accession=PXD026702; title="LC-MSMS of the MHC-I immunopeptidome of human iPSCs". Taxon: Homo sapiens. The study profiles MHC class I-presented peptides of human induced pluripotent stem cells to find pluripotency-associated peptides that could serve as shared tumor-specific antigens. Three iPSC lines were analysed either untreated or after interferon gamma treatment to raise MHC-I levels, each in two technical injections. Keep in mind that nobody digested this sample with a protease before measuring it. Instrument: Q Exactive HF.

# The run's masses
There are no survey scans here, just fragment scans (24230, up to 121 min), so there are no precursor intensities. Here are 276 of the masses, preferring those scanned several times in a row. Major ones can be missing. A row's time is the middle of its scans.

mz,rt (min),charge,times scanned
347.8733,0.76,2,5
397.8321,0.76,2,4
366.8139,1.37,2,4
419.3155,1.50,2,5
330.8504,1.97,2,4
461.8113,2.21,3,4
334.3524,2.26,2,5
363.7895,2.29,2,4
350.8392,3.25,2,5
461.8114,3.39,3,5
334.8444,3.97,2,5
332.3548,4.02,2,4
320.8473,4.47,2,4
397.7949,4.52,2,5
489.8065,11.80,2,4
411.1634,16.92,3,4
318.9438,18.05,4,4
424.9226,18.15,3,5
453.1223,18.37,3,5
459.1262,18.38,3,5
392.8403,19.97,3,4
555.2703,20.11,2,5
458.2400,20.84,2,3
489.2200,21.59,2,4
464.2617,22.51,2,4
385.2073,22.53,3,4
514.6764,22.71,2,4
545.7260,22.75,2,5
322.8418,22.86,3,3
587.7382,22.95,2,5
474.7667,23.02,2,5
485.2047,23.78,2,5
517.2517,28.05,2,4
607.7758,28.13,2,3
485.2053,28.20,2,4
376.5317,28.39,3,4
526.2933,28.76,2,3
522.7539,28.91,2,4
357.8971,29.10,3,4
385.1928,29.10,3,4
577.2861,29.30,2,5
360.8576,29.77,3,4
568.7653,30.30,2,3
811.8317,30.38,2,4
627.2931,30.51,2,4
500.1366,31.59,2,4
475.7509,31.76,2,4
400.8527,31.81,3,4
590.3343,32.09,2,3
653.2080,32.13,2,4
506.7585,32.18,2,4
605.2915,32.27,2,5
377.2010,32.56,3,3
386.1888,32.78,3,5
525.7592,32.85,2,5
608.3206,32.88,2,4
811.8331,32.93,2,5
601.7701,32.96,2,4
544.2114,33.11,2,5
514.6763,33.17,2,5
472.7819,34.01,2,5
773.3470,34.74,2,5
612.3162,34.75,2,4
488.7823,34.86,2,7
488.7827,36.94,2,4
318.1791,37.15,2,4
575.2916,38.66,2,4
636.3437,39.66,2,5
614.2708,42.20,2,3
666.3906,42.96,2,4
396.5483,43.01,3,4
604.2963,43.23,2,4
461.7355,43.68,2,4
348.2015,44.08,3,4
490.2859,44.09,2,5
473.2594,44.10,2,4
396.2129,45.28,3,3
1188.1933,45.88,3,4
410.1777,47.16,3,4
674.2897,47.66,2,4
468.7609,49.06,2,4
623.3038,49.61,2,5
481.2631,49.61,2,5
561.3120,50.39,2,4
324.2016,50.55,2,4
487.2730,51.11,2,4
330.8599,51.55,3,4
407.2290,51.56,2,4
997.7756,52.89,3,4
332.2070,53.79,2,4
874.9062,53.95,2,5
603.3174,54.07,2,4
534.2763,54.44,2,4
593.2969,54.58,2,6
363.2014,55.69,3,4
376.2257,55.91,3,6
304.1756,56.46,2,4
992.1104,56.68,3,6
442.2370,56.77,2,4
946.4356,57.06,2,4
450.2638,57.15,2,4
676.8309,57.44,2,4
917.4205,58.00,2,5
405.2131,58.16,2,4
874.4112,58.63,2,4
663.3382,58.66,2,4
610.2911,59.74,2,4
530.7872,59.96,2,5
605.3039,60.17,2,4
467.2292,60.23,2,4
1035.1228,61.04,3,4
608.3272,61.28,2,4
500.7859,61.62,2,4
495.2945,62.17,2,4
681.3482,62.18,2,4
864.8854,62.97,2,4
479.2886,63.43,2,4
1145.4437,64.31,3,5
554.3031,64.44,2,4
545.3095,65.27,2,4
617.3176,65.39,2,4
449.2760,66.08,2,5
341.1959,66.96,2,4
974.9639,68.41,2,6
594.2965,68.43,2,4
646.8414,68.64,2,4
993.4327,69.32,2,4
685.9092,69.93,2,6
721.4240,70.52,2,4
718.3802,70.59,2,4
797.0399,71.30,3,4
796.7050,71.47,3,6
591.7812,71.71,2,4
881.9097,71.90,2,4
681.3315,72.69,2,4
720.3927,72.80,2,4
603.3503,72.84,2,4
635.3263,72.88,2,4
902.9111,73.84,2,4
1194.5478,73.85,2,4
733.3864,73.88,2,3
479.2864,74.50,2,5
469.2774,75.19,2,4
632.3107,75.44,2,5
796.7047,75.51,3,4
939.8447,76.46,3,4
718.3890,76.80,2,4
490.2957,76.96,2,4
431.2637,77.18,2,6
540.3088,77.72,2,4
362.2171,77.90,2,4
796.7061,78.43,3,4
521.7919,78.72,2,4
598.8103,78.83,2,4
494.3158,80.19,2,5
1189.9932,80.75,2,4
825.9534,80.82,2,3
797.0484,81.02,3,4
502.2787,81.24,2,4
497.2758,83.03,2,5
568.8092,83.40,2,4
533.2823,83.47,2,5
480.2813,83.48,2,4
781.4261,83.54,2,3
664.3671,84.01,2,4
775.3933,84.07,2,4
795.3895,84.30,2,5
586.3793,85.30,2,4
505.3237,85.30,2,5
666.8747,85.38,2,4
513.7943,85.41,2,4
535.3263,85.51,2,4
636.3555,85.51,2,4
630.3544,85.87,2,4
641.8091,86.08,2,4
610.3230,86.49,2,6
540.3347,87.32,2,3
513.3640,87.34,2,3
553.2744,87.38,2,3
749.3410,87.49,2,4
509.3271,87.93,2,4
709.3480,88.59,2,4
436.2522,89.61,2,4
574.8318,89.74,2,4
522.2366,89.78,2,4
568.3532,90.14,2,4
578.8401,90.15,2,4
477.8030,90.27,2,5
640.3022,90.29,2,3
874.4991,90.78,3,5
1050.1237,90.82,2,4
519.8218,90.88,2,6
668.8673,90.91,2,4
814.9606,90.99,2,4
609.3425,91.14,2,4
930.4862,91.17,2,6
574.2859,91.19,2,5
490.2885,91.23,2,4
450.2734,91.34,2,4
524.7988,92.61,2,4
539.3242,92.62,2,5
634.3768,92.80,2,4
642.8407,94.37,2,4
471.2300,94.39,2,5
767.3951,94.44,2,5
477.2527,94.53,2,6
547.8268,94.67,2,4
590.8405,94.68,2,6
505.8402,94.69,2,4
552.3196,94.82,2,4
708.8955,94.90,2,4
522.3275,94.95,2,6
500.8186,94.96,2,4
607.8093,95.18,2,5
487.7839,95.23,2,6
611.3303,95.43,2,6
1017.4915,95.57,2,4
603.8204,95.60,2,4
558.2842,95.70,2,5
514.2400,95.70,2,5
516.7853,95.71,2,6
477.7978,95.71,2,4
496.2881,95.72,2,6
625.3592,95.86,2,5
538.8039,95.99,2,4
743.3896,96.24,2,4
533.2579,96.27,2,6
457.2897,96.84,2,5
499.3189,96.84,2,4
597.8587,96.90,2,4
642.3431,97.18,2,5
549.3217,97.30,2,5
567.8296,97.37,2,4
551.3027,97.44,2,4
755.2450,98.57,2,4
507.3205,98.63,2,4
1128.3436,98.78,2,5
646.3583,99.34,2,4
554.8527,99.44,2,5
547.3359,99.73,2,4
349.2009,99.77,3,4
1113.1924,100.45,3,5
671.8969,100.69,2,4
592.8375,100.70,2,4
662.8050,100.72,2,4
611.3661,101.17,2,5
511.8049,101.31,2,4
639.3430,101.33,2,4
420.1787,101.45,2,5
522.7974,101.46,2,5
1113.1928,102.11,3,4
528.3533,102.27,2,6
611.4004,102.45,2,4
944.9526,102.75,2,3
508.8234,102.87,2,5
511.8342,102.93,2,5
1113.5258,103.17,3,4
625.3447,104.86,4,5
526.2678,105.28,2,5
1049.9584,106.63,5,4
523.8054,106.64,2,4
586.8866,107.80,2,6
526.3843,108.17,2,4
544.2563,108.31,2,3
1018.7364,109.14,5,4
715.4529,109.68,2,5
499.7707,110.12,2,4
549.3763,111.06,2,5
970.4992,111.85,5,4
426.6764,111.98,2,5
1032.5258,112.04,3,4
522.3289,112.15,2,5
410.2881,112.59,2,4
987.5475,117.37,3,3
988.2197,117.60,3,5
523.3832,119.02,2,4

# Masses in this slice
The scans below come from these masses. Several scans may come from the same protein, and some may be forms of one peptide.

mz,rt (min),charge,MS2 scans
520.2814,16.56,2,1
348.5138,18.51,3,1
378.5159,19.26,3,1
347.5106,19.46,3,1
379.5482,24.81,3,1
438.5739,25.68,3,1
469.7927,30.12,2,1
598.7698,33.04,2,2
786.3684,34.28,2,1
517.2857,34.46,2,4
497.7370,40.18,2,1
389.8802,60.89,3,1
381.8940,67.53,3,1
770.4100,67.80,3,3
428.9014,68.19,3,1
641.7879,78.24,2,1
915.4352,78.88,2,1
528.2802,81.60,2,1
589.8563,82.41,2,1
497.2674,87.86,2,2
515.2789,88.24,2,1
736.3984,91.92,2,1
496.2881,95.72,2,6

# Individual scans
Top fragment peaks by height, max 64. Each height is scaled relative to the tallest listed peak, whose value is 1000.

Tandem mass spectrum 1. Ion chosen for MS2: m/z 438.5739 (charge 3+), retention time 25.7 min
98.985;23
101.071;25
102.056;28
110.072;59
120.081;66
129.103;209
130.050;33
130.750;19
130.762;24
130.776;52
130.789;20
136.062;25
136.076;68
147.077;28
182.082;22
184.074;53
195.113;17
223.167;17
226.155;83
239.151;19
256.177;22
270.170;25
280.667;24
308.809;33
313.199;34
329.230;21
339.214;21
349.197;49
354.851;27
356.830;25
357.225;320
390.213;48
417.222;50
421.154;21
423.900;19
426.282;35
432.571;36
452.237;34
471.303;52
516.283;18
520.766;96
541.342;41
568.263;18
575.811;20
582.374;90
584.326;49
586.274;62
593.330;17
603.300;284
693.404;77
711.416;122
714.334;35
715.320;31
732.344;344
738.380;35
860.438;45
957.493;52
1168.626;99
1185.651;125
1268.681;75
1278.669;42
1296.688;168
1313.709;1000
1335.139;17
Putative IDs:
1. RVTPKEWRNQ (99%)
Protein: Cytochrome c oxidase subunit 7B, mitochondrial (COX7B, P24311)
Explained peaks: 101.071 is imm. Q; 102.056 is imm. E; 130.050 is y1-NH3; 147.077 is y1; 239.151 is b2-NH3; 256.177 is b2; 329.230 is a3; 339.214 is b3-H2O; 357.225 is b3; 417.222 is y3; 432.571 is precursor-H2O+++; 520.766 is y8-H2O++; 575.811 is b9-NH3++; 582.374 is b5; 584.326 is b9++; 586.274 is y4-NH3; 603.300 is y4; 693.404 is b6-H2O; 711.416 is b6; 714.334 is y5-H2O; 715.320 is y5-NH3; 732.344 is y5; 860.438 is y6; 957.493 is y7; 1313.709 is precursor

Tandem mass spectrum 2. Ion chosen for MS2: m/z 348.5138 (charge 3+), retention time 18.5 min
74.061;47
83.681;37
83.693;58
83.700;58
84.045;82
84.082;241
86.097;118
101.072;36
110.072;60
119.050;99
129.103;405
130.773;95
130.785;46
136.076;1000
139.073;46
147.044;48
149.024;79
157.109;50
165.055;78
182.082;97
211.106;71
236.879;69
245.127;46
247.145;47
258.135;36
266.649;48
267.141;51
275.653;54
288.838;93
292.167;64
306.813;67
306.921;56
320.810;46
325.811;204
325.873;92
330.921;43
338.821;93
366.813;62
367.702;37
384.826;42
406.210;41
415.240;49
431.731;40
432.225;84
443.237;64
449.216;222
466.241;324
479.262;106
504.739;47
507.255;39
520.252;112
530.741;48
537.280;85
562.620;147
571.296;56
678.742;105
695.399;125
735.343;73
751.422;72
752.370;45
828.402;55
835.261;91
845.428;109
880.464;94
Putative IDs:
1. YKNTARQY (99%)
Protein: Actin-histidine N-methyltransferase (SETD3, Q86TU7)
Explained peaks: 74.061 is imm. T; 84.045 is imm. Q-NH3; 84.082 is imm. K-NH3; 101.072 is imm. Q; 136.076 is imm. Y; 182.082 is y1; 245.127 is b4-H2O++; 292.167 is b2; 367.702 is b6++; 406.210 is b3; 431.731 is b7++; 432.225 is y7-NH3++; 443.237 is internal NTAR; 449.216 is y3-NH3; 466.241 is y3; 479.262 is a4; 507.255 is b4; 520.252 is y4-NH3; 537.280 is y4; 735.343 is y6-NH3; 752.370 is y6; 845.428 is b7-NH3; 880.464 is y7

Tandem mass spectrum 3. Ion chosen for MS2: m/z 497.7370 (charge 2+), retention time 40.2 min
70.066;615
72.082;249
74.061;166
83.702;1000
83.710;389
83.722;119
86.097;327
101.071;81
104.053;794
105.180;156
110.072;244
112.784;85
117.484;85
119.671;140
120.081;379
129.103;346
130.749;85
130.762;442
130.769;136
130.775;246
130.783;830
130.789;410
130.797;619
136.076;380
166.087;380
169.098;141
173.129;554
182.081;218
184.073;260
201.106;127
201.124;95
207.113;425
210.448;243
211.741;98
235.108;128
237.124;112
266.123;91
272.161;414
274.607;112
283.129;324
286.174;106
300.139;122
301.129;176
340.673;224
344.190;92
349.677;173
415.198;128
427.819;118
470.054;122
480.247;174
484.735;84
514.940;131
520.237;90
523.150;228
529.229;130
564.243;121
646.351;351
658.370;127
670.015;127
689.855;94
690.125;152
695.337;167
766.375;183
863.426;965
Putative IDs:
1. MPADTNKAF (99%)
Protein: ER membrane protein complex subunit 3 (EMC3, Q9P0I2)
Explained peaks: 70.066 is imm. P; 74.061 is imm. T; 104.053 is imm. M; 120.081 is imm. F; 166.087 is y1; 201.106 is a2; 237.124 is y2; 300.139 is b3; 415.198 is b8++; 695.337 is y6; 766.375 is y7; 863.426 is y8

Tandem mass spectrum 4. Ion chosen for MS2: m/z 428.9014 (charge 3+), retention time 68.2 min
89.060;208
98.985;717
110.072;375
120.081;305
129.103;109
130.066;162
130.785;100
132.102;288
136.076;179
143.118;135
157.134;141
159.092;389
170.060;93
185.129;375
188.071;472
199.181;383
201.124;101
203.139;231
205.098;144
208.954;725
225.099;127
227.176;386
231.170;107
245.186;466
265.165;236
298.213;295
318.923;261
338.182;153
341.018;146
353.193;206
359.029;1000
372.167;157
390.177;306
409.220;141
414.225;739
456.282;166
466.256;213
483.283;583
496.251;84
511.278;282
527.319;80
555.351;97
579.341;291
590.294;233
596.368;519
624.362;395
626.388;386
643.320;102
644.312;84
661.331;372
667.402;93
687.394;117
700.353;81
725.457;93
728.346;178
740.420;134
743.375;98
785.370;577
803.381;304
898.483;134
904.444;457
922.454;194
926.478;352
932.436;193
Putative IDs: no confident match

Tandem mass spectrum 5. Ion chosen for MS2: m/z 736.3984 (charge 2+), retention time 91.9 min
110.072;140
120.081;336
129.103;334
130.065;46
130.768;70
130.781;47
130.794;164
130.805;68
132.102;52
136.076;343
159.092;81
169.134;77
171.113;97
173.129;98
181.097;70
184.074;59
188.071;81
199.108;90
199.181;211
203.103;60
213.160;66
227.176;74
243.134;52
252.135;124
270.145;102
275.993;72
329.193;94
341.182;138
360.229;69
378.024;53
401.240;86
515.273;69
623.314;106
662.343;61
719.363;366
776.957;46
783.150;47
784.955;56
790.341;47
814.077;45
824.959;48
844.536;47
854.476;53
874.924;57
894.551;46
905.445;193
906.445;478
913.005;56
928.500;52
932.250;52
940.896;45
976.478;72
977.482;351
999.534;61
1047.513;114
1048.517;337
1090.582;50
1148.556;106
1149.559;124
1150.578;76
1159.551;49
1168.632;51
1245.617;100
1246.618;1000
Putative IDs:
1. LLPTAAWGFWPRG (99%)
Protein: Transmembrane protein 19 (TMEM19, Q96HH6)
Explained peaks: 120.081 is imm. F; 159.092 is imm. W; 199.181 is a2; 227.176 is b2; 252.135 is internal PTA-H2O; 270.145 is internal PTA; 329.193 is y3; 341.182 is internal PTAA; 515.273 is y4; 623.314 is y11++; 662.343 is y5; 719.363 is y6; 905.445 is y7; 976.478 is y8; 1047.513 is y9; 1148.556 is y10; 1149.559 is y10 isotope; 1245.617 is y11

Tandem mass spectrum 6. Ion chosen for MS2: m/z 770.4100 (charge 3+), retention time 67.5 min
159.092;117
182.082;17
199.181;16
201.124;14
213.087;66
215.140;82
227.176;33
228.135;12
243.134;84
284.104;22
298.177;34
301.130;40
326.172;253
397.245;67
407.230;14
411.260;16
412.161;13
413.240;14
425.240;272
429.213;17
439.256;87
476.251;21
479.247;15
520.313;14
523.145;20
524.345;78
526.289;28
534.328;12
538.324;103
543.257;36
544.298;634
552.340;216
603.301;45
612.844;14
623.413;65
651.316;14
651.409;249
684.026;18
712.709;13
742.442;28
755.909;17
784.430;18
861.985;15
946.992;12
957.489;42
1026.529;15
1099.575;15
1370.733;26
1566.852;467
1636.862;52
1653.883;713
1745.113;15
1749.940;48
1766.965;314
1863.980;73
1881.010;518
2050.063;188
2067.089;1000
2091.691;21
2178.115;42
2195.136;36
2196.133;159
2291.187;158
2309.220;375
Putative IDs:
1. IEWNLSPVGRVTPKEWRNQ (99%)
Protein: Cytochrome c oxidase subunit 7B, mitochondrial (COX7B, P24311)
Explained peaks: 159.092 is imm. W; 201.124 is internal LS; 215.140 is a2; 228.135 is internal NL; 243.134 is b2; 298.177 is internal LSP; 301.130 is internal WN; 397.245 is internal LSPV; 429.213 is b3; 479.247 is y7++; 543.257 is b4; 603.301 is y4; 957.489 is y7; 1370.733 is y11; 1566.852 is y13; 1636.862 is y14-NH3; 1653.883 is y14; 1749.940 is y15-NH3; 1766.965 is y15; 1863.980 is y16-NH3; 1881.010 is y16; 2050.063 is y17-NH3; 2067.089 is y17; 2178.115 is y18-H2O; 2196.133 is y18; 2309.220 is precursor

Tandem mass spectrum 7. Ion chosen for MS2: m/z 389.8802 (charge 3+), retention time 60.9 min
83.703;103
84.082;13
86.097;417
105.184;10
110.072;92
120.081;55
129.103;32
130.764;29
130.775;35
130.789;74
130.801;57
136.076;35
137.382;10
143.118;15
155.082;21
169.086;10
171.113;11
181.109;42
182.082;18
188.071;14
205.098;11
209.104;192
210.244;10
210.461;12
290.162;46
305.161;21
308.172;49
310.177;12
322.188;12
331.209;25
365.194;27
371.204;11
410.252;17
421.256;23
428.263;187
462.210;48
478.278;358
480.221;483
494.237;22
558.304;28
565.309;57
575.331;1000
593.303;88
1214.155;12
Putative IDs:
1. HAVGDIPGVRF (99%)
Protein: Small ribosomal subunit protein uS12 (RPS23, P62266)
Explained peaks: 86.097 is imm. L/I; 110.072 is imm. H; 120.081 is imm. F; 143.118 is internal AV-CO; 155.082 is internal PG; 171.113 is internal AV; 181.109 is a2; 209.104 is b2; 290.162 is b3-H2O; 305.161 is y2-NH3; 308.172 is b3; 322.188 is y2; 365.194 is b4; 410.252 is internal PGVR; 421.256 is y3; 462.210 is b5-H2O; 478.278 is y4; 480.221 is b5; 558.304 is y5-NH3; 565.309 is a6; 575.331 is y5; 593.303 is b6

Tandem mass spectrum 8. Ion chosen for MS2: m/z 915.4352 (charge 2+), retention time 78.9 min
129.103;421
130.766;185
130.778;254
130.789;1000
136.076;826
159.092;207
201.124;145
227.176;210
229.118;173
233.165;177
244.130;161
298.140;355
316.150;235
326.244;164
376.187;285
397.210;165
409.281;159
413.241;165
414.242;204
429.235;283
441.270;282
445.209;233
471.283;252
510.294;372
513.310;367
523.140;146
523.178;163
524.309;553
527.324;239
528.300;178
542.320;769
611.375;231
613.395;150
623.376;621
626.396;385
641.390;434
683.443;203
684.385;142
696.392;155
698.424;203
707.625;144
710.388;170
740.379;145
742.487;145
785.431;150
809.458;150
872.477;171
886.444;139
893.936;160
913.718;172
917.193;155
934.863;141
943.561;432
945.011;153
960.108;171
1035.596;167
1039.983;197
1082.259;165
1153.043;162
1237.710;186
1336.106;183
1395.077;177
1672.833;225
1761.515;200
Putative IDs: unknown

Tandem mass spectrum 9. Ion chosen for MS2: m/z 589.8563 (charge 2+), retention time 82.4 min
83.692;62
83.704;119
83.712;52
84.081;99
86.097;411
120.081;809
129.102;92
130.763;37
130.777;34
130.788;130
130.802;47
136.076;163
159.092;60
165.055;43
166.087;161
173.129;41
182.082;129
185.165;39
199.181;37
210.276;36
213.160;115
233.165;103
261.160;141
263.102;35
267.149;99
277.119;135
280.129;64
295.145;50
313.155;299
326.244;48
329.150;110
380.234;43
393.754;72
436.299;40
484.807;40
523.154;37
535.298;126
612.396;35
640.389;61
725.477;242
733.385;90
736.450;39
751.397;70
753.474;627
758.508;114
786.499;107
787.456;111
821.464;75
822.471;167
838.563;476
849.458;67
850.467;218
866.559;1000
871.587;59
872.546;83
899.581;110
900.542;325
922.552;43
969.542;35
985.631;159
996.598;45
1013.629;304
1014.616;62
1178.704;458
Putative IDs:
1. KQRQVLIFF (99%)
Protein: Protocadherin beta-2 (PCDHB2, Q9Y5E7)
Explained peaks: 84.081 is imm. K-NH3; 86.097 is imm. L/I; 120.081 is imm. F; 166.087 is y1; 185.165 is internal VL-CO; 213.160 is internal VL; 233.165 is internal IF-CO; 261.160 is internal IF; 295.145 is y2-H2O; 313.155 is y2; 326.244 is internal VLI; 612.396 is a5; 640.389 is b5; 725.477 is a6; 736.450 is b6-NH3; 753.474 is b6; 838.563 is a7; 866.559 is b7; 922.552 is y7; 985.631 is a8; 996.598 is b8-NH3; 1013.629 is b8; 1178.704 is precursor

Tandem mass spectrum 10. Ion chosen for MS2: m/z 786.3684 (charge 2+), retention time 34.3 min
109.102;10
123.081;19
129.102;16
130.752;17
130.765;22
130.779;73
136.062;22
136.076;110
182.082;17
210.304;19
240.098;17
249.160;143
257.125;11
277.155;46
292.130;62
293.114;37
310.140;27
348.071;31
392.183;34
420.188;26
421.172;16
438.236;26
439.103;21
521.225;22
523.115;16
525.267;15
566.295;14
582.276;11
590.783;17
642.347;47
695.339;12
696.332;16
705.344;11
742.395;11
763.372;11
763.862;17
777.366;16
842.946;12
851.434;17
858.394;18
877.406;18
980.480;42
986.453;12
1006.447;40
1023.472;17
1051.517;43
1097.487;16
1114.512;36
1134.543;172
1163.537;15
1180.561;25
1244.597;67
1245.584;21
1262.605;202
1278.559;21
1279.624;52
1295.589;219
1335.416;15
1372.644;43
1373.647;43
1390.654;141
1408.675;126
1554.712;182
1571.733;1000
Putative IDs:
1. YLDEAEREKQQY (99%)
Protein: SWI/SNF-related matrix-associated actin-dependent regulator of chromatin subfamily E member 1-related (HMG20B, Q9P0W2)
Explained peaks: 136.076 is imm. Y; 182.082 is y1; 249.160 is a2; 257.125 is internal QQ; 277.155 is b2; 292.130 is y2-H2O; 293.114 is y2-NH3; 310.140 is y2; 392.183 is b3; 420.188 is y3-H2O; 421.172 is y3-NH3; 521.225 is b4; 566.295 is y4; 582.276 is y9-NH3++; 590.783 is y9++; 695.339 is y5; 696.332 is y11-NH3++; 777.366 is precursor-H2O++; 851.434 is y6; 877.406 is b7; 980.480 is y7; 1006.447 is b8; 1051.517 is y8; 1134.543 is b9; 1163.537 is y9-NH3; 1180.561 is y9; 1244.597 is b10-H2O; 1245.584 is b10-NH3; 1262.605 is b10; 1278.559 is y10-NH3; 1295.589 is y10; 1372.644 is b11-H2O; 1373.647 is b11-NH3; 1390.654 is b11; 1408.675 is y11; 1571.733 is precursor

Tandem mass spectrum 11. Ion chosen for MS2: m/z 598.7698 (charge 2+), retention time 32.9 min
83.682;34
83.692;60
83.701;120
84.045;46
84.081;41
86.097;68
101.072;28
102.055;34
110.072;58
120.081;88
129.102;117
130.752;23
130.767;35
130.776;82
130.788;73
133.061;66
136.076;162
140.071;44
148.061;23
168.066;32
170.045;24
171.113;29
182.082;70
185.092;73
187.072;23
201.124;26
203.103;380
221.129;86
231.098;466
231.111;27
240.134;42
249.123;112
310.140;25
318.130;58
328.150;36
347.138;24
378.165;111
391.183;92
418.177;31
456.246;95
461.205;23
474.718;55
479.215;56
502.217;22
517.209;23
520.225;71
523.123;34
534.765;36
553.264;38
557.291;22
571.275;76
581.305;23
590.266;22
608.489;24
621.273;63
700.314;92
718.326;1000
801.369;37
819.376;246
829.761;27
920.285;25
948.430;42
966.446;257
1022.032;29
Putative IDs:
1. TEFTPTEKDE (99%)
Protein: Beta-2-microglobulin (B2M, P61769)
Explained peaks: 84.045 is imm. E-H2O; 84.081 is imm. K-NH3; 102.055 is imm. E; 120.081 is imm. F; 148.061 is y1; 203.103 is a2; 221.129 is internal FT-CO; 231.098 is b2; 231.111 is internal FT-H2O; 249.123 is internal FT; 310.140 is internal PTE-H2O; 328.150 is internal PTE; 378.165 is b3; 391.183 is y3; 456.246 is internal PTEK; 461.205 is b4-H2O; 474.718 is y8-H2O++; 479.215 is b4; 502.217 is y4-H2O; 520.225 is y4; 571.275 is internal PTEKD; 621.273 is y5; 700.314 is y6-H2O; 718.326 is y6; 801.369 is y7-H2O; 819.376 is y7; 948.430 is y8-H2O; 966.446 is y8

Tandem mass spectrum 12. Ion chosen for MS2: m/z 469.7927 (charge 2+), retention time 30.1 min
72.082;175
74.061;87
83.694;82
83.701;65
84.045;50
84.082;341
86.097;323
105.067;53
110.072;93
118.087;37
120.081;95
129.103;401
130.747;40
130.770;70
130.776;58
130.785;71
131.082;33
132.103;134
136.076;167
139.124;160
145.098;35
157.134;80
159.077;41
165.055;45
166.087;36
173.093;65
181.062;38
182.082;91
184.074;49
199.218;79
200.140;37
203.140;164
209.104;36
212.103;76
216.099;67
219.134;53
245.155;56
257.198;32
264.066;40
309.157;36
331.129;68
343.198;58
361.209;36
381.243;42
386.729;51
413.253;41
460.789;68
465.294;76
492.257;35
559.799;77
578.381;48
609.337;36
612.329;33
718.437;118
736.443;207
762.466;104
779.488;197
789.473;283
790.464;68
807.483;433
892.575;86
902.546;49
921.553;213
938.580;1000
Putative IDs:
1. KKAHLGTAL (99%)
Protein: Small ribosomal subunit protein uS12 (RPS23, P62266)
Explained peaks: 74.061 is imm. T; 84.082 is imm. K-NH3; 86.097 is imm. L/I; 110.072 is imm. H; 132.103 is y1; 203.140 is y2; 257.198 is b2; 343.198 is y4-H2O; 361.209 is y4; 460.789 is precursor-H2O++; 465.294 is b4; 578.381 is b5; 718.437 is b7-H2O; 736.443 is b7; 779.488 is a8; 789.473 is b8-H2O; 790.464 is b8-NH3; 807.483 is b8; 938.580 is precursor

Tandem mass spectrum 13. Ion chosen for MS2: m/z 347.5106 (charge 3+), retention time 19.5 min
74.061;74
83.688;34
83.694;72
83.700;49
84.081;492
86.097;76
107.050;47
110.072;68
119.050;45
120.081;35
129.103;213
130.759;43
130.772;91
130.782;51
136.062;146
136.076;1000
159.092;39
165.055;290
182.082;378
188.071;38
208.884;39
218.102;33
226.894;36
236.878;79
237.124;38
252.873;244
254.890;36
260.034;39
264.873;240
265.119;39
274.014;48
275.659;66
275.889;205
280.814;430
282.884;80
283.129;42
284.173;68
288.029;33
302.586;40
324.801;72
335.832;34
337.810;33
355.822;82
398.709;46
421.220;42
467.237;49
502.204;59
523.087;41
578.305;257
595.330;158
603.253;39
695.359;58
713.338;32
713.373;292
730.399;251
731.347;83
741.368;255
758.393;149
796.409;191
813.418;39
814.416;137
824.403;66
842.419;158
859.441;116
Putative IDs:
1. KKSGGHYTY (98%)
Protein: Cystine/glutamate transporter (SLC7A11, Q9UPY5)
Explained peaks: 74.061 is imm. T; 84.081 is imm. K-NH3; 110.072 is imm. H; 129.103 is b2++; 136.076 is imm. Y; 182.082 is y1; 265.119 is y2-H2O; 283.129 is y2; 421.220 is b8-H2O++; 578.305 is b6-NH3; 595.330 is b6; 730.399 is a7; 741.368 is b7-NH3; 758.393 is b7; 842.419 is b8-NH3; 859.441 is b8

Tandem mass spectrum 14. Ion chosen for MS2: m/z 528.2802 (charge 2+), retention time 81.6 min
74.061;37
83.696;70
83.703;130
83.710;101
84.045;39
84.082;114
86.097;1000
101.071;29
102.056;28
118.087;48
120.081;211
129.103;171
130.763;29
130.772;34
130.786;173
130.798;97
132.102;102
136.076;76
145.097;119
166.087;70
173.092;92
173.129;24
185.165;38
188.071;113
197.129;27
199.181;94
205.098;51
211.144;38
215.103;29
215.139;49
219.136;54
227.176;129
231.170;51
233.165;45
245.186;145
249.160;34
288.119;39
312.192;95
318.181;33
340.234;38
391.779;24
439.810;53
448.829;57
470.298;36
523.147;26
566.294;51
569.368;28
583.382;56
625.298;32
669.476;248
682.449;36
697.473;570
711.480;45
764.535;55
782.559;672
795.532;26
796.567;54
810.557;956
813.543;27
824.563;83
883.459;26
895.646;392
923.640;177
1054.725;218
Putative IDs:
1. TADISHLLW (95%)
Protein: Puratrophin-1 (PLEKHG4, Q58EX7)
Explained peaks: 74.061 is a1; 86.097 is imm. L/I; 145.097 is a2; 173.092 is b2; 205.098 is y1; 288.119 is b3; 318.181 is y2; 625.298 is b6; 883.459 is y7

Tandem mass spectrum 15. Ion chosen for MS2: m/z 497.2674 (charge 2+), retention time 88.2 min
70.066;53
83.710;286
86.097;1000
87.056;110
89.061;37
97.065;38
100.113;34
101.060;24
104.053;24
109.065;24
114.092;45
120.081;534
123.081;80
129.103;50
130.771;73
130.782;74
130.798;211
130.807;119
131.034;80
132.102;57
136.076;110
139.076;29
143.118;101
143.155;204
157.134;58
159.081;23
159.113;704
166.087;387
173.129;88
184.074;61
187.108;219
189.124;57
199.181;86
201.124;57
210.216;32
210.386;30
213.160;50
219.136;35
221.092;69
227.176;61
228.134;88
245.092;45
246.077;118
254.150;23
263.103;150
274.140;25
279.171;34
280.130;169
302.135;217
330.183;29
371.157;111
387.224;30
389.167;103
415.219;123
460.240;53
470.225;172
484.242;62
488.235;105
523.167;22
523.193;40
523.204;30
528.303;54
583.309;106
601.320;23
Putative IDs:
1. SVSDVLLNF (99%)
Protein: Centrosome-associated protein ALMS1 (ALMS1, Q8TCU4)
Explained peaks: 86.097 is imm. L/I; 87.056 is imm. N; 120.081 is imm. F; 159.113 is a2; 166.087 is y1; 187.108 is b2; 199.181 is internal LL-CO; 213.160 is internal VL; 227.176 is internal LL; 228.134 is internal LN; 263.103 is y2-NH3; 274.140 is b3; 280.130 is y2; 302.135 is internal VSD; 371.157 is b4-H2O; 389.167 is b4; 415.219 is internal SDVL; 460.240 is a5; 470.225 is b5-H2O; 488.235 is b5; 583.309 is b6-H2O; 601.320 is b6

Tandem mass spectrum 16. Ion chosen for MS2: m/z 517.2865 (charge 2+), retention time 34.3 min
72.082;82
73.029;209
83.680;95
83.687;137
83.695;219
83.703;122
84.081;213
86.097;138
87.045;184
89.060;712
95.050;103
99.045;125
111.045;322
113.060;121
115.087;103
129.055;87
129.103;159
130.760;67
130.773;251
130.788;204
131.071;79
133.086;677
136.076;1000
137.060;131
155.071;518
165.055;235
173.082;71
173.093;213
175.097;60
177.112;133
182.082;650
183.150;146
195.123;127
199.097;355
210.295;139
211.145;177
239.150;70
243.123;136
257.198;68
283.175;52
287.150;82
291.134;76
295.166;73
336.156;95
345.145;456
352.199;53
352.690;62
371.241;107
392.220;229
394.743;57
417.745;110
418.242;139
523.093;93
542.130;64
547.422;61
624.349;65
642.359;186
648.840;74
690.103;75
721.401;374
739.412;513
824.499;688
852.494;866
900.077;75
Putative IDs:
1. KKNPSSPLY (99%)
Protein: Ribosome biogenesis protein NSA2 homolog (NSA2, O95478)
Explained peaks: 84.081 is imm. K-NH3; 86.097 is imm. L/I; 136.076 is imm. Y; 182.082 is y1; 257.198 is b2; 295.166 is y2; 371.241 is b3; 392.220 is y3; 417.745 is b8-H2O++; 418.242 is b8-NH3++; 624.349 is b6-H2O; 642.359 is b6; 721.401 is b7-H2O; 739.412 is b7; 824.499 is a8; 852.494 is b8

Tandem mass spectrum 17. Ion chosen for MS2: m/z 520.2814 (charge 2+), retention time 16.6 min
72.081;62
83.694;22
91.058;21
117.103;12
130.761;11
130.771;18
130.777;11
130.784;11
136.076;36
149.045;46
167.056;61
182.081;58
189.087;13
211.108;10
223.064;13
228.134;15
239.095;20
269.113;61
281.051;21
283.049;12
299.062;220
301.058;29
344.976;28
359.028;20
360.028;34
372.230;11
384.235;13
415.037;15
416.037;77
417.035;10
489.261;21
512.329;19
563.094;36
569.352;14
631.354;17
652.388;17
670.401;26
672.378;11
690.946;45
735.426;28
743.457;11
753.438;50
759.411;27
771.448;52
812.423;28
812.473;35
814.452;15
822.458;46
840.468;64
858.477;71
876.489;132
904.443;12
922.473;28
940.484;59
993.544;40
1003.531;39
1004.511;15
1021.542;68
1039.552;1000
Putative IDs:
1. VQRKGTTSY (99%)
Protein: Transcription factor Dp-1 (TFDP1, Q14186) (or a close relative)
Explained peaks: 72.081 is imm. V; 136.076 is imm. Y; 182.081 is y1; 211.108 is b2-NH3; 228.134 is b2; 269.113 is y2; 384.235 is b3; 512.329 is b4; 569.352 is b5; 652.388 is b6-H2O; 670.401 is b6; 743.457 is a7; 753.438 is b7-H2O; 771.448 is b7; 812.423 is y7; 840.468 is b8-H2O; 858.477 is b8; 922.473 is y8-H2O; 940.484 is y8; 1039.552 is precursor

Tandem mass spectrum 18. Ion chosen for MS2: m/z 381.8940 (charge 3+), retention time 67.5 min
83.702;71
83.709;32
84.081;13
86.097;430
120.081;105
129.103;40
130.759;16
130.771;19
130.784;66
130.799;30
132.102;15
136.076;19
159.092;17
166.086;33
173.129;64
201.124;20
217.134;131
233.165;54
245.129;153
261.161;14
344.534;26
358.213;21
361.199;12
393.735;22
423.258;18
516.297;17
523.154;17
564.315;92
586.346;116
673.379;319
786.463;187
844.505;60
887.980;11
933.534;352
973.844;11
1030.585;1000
Putative IDs:
1. IPFISPKRW (99%)
Protein: B-cell receptor-associated protein 31 (BCAP31, P51572)
Explained peaks: 84.081 is imm. K-NH3; 86.097 is imm. L/I; 120.081 is imm. F; 159.092 is imm. W; 173.129 is internal IS-CO; 201.124 is internal IS; 217.134 is internal PF-CO; 233.165 is internal FI-CO; 245.129 is internal PF; 261.161 is internal FI; 358.213 is b3; 361.199 is y2; 393.735 is y6++; 586.346 is y4; 673.379 is y5; 786.463 is y6; 933.534 is y7; 1030.585 is y8

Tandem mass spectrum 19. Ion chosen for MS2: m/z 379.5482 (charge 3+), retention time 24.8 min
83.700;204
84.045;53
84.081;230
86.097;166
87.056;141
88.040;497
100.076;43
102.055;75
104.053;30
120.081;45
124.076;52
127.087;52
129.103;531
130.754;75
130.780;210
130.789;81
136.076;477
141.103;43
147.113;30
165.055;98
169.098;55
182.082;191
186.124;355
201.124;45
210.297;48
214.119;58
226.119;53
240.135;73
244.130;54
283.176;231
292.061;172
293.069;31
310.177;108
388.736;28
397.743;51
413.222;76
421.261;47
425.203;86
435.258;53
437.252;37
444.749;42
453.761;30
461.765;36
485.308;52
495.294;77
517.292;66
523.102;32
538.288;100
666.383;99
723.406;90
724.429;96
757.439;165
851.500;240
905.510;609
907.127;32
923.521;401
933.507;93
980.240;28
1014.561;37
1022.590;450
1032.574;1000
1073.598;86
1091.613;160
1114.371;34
Putative IDs:
1. NVEKKIDKY (99%)
Protein: Large ribosomal subunit protein uL13 (RPL13A, P40429)
Explained peaks: 84.045 is imm. E-H2O; 84.081 is imm. K-NH3; 86.097 is imm. L/I; 87.056 is a1; 88.040 is imm. D; 102.055 is imm. E; 136.076 is imm. Y; 182.082 is y1; 186.124 is a2; 214.119 is b2; 310.177 is y2; 388.736 is y6-H2O++; 397.743 is y6++; 425.203 is y3; 485.308 is internal VEKK; 538.288 is y4; 666.383 is y5; 905.510 is y7-H2O; 923.521 is y7; 1022.590 is y8

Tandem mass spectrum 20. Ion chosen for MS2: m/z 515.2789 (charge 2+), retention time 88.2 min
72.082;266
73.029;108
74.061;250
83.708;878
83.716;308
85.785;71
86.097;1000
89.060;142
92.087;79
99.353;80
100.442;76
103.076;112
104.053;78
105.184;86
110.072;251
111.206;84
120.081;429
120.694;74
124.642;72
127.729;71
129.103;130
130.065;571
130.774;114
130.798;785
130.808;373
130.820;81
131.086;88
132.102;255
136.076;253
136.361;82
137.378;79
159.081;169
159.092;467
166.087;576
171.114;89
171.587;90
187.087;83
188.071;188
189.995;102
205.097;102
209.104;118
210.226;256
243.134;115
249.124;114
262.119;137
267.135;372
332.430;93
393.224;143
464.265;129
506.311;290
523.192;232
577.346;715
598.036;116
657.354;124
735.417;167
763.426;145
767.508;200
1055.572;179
Putative IDs:
1. HALALAWTF (99%)
Protein: Membrane-bound acylglycerophosphatidylinositol O-acyltransferase MBOAT7 (MBOAT7, Q96N66)
Explained peaks: 74.061 is imm. T; 86.097 is imm. L/I; 110.072 is imm. H; 120.081 is imm. F; 159.092 is imm. W; 166.087 is y1; 209.104 is b2; 249.124 is y2-H2O; 267.135 is y2; 393.224 is b4; 506.311 is b5; 577.346 is b6; 763.426 is b7

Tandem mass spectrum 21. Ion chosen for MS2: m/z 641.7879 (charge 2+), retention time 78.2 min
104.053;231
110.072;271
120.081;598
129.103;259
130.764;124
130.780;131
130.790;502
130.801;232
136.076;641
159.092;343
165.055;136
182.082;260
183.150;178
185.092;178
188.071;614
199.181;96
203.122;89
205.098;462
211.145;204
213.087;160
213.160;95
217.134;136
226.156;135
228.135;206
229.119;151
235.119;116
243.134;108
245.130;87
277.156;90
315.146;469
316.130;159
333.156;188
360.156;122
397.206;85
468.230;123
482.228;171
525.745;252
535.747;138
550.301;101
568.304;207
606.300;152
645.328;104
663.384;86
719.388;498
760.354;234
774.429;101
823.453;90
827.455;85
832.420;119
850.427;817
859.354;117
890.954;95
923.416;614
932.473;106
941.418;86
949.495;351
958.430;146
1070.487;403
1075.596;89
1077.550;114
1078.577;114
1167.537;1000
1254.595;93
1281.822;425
Putative IDs:
1. DPFYDRFHW (99%)
Protein: Kinesin-like protein KIF1B (KIF1B, O60333)
Explained peaks: 110.072 is imm. H; 120.081 is imm. F; 136.076 is imm. Y; 159.092 is imm. W; 185.092 is a2; 205.098 is y1; 213.087 is b2; 360.156 is b3; 535.747 is y7++; 645.328 is y4; 760.354 is y5; 923.416 is y6; 941.418 is b7; 1070.487 is y7; 1167.537 is y8

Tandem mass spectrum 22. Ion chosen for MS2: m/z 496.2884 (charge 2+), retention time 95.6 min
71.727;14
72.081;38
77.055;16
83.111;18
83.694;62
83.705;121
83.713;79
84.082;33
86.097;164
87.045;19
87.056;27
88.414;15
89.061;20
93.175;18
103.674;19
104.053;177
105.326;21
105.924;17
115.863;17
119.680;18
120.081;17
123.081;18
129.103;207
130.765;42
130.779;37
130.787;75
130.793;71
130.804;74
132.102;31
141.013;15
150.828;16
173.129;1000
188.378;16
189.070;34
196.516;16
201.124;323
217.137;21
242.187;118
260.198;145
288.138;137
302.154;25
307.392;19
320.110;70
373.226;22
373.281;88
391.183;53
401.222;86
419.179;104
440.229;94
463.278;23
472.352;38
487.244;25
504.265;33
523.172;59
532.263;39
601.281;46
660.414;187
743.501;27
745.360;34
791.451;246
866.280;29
Putative IDs: unknown

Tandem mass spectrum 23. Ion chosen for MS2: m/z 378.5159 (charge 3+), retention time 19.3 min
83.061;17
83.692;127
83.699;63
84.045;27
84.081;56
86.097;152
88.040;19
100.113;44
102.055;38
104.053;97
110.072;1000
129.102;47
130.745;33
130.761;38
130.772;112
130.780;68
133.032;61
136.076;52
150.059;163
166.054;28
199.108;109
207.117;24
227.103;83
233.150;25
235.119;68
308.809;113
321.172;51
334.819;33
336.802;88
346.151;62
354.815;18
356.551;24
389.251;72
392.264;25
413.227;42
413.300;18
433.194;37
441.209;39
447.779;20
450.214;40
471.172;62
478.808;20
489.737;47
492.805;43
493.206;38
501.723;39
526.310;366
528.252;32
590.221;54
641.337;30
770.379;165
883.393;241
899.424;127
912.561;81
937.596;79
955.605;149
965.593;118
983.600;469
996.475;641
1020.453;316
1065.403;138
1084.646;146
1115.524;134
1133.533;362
Putative IDs:
1. HPEEDHRTI (99%)
Protein: Inactive tyrosine-protein kinase PRAG1 (PRAG1, Q86YV5)
Explained peaks: 84.045 is imm. E-H2O; 86.097 is imm. L/I; 88.040 is imm. D; 102.055 is imm. E; 110.072 is imm. H; 199.108 is internal PE-CO; 227.103 is internal PE; 233.150 is y2; 235.119 is b2; 321.172 is y5++; 346.151 is b3-H2O; 389.251 is y3; 441.209 is y7-H2O++; 450.214 is y7++; 471.172 is internal PEED; 489.737 is y8-H2O++; 493.206 is b4; 501.723 is b8++; 526.310 is y4; 590.221 is b5-H2O; 641.337 is y5; 770.379 is y6; 899.424 is y7; 996.475 is y8; 1133.533 is precursor

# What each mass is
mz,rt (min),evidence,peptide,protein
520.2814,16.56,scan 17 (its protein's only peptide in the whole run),VQRKGTTSY,TFDP1 (or a close relative) (rests on one peptide)
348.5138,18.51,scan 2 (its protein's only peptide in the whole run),YKNTARQY,SETD3 (rests on one peptide)
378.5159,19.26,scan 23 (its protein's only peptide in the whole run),HPEEDHRTI,PRAG1 (rests on one peptide)
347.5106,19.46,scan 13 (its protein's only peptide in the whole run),KKSGGHYTY,SLC7A11 (rests on one peptide)
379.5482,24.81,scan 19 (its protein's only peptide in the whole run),NVEKKIDKY,RPL13A (rests on one peptide)
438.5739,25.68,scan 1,RVTPKEWRNQ,COX7B
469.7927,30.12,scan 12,KKAHLGTAL,RPS23
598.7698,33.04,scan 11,TEFTPTEKDE,B2M
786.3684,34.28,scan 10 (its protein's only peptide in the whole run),YLDEAEREKQQY,HMG20B (rests on one peptide)
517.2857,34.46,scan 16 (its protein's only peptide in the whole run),KKNPSSPLY,NSA2 (rests on one peptide)
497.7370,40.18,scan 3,MPADTNKAF,EMC3
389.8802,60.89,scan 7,HAVGDIPGVRF,RPS23
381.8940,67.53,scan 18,IPFISPKRW,BCAP31
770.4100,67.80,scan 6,IEWNLSPVGRVTPKEWRNQ,COX7B
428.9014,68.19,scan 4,unlabelled,-
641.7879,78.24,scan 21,DPFYDRFHW,KIF1B
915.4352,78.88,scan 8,unlabelled,-
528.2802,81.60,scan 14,TADISHLLW,PLEKHG4
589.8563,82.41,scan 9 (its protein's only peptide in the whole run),KQRQVLIFF,PCDHB2 (rests on one peptide)
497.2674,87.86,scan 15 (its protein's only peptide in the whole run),SVSDVLLNF,ALMS1 (rests on one peptide)
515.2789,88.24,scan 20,HALALAWTF,MBOAT7
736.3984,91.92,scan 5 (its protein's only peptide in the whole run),LLPTAAWGFWPRG,TMEM19 (rests on one peptide)
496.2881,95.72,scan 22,unlabelled,-

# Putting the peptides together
- Scans 1 and 6: 2 peptides of Cytochrome c oxidase subunit 7B, mitochondrial (COX7B, P24311). These scans cover residues 62-80 of its 80 residues.
- Scans 7 and 12: 2 peptides of Small ribosomal subunit protein uS12 (RPS23, P62266). These scans cover residues 28-36 and 110-120 of its 143 residues.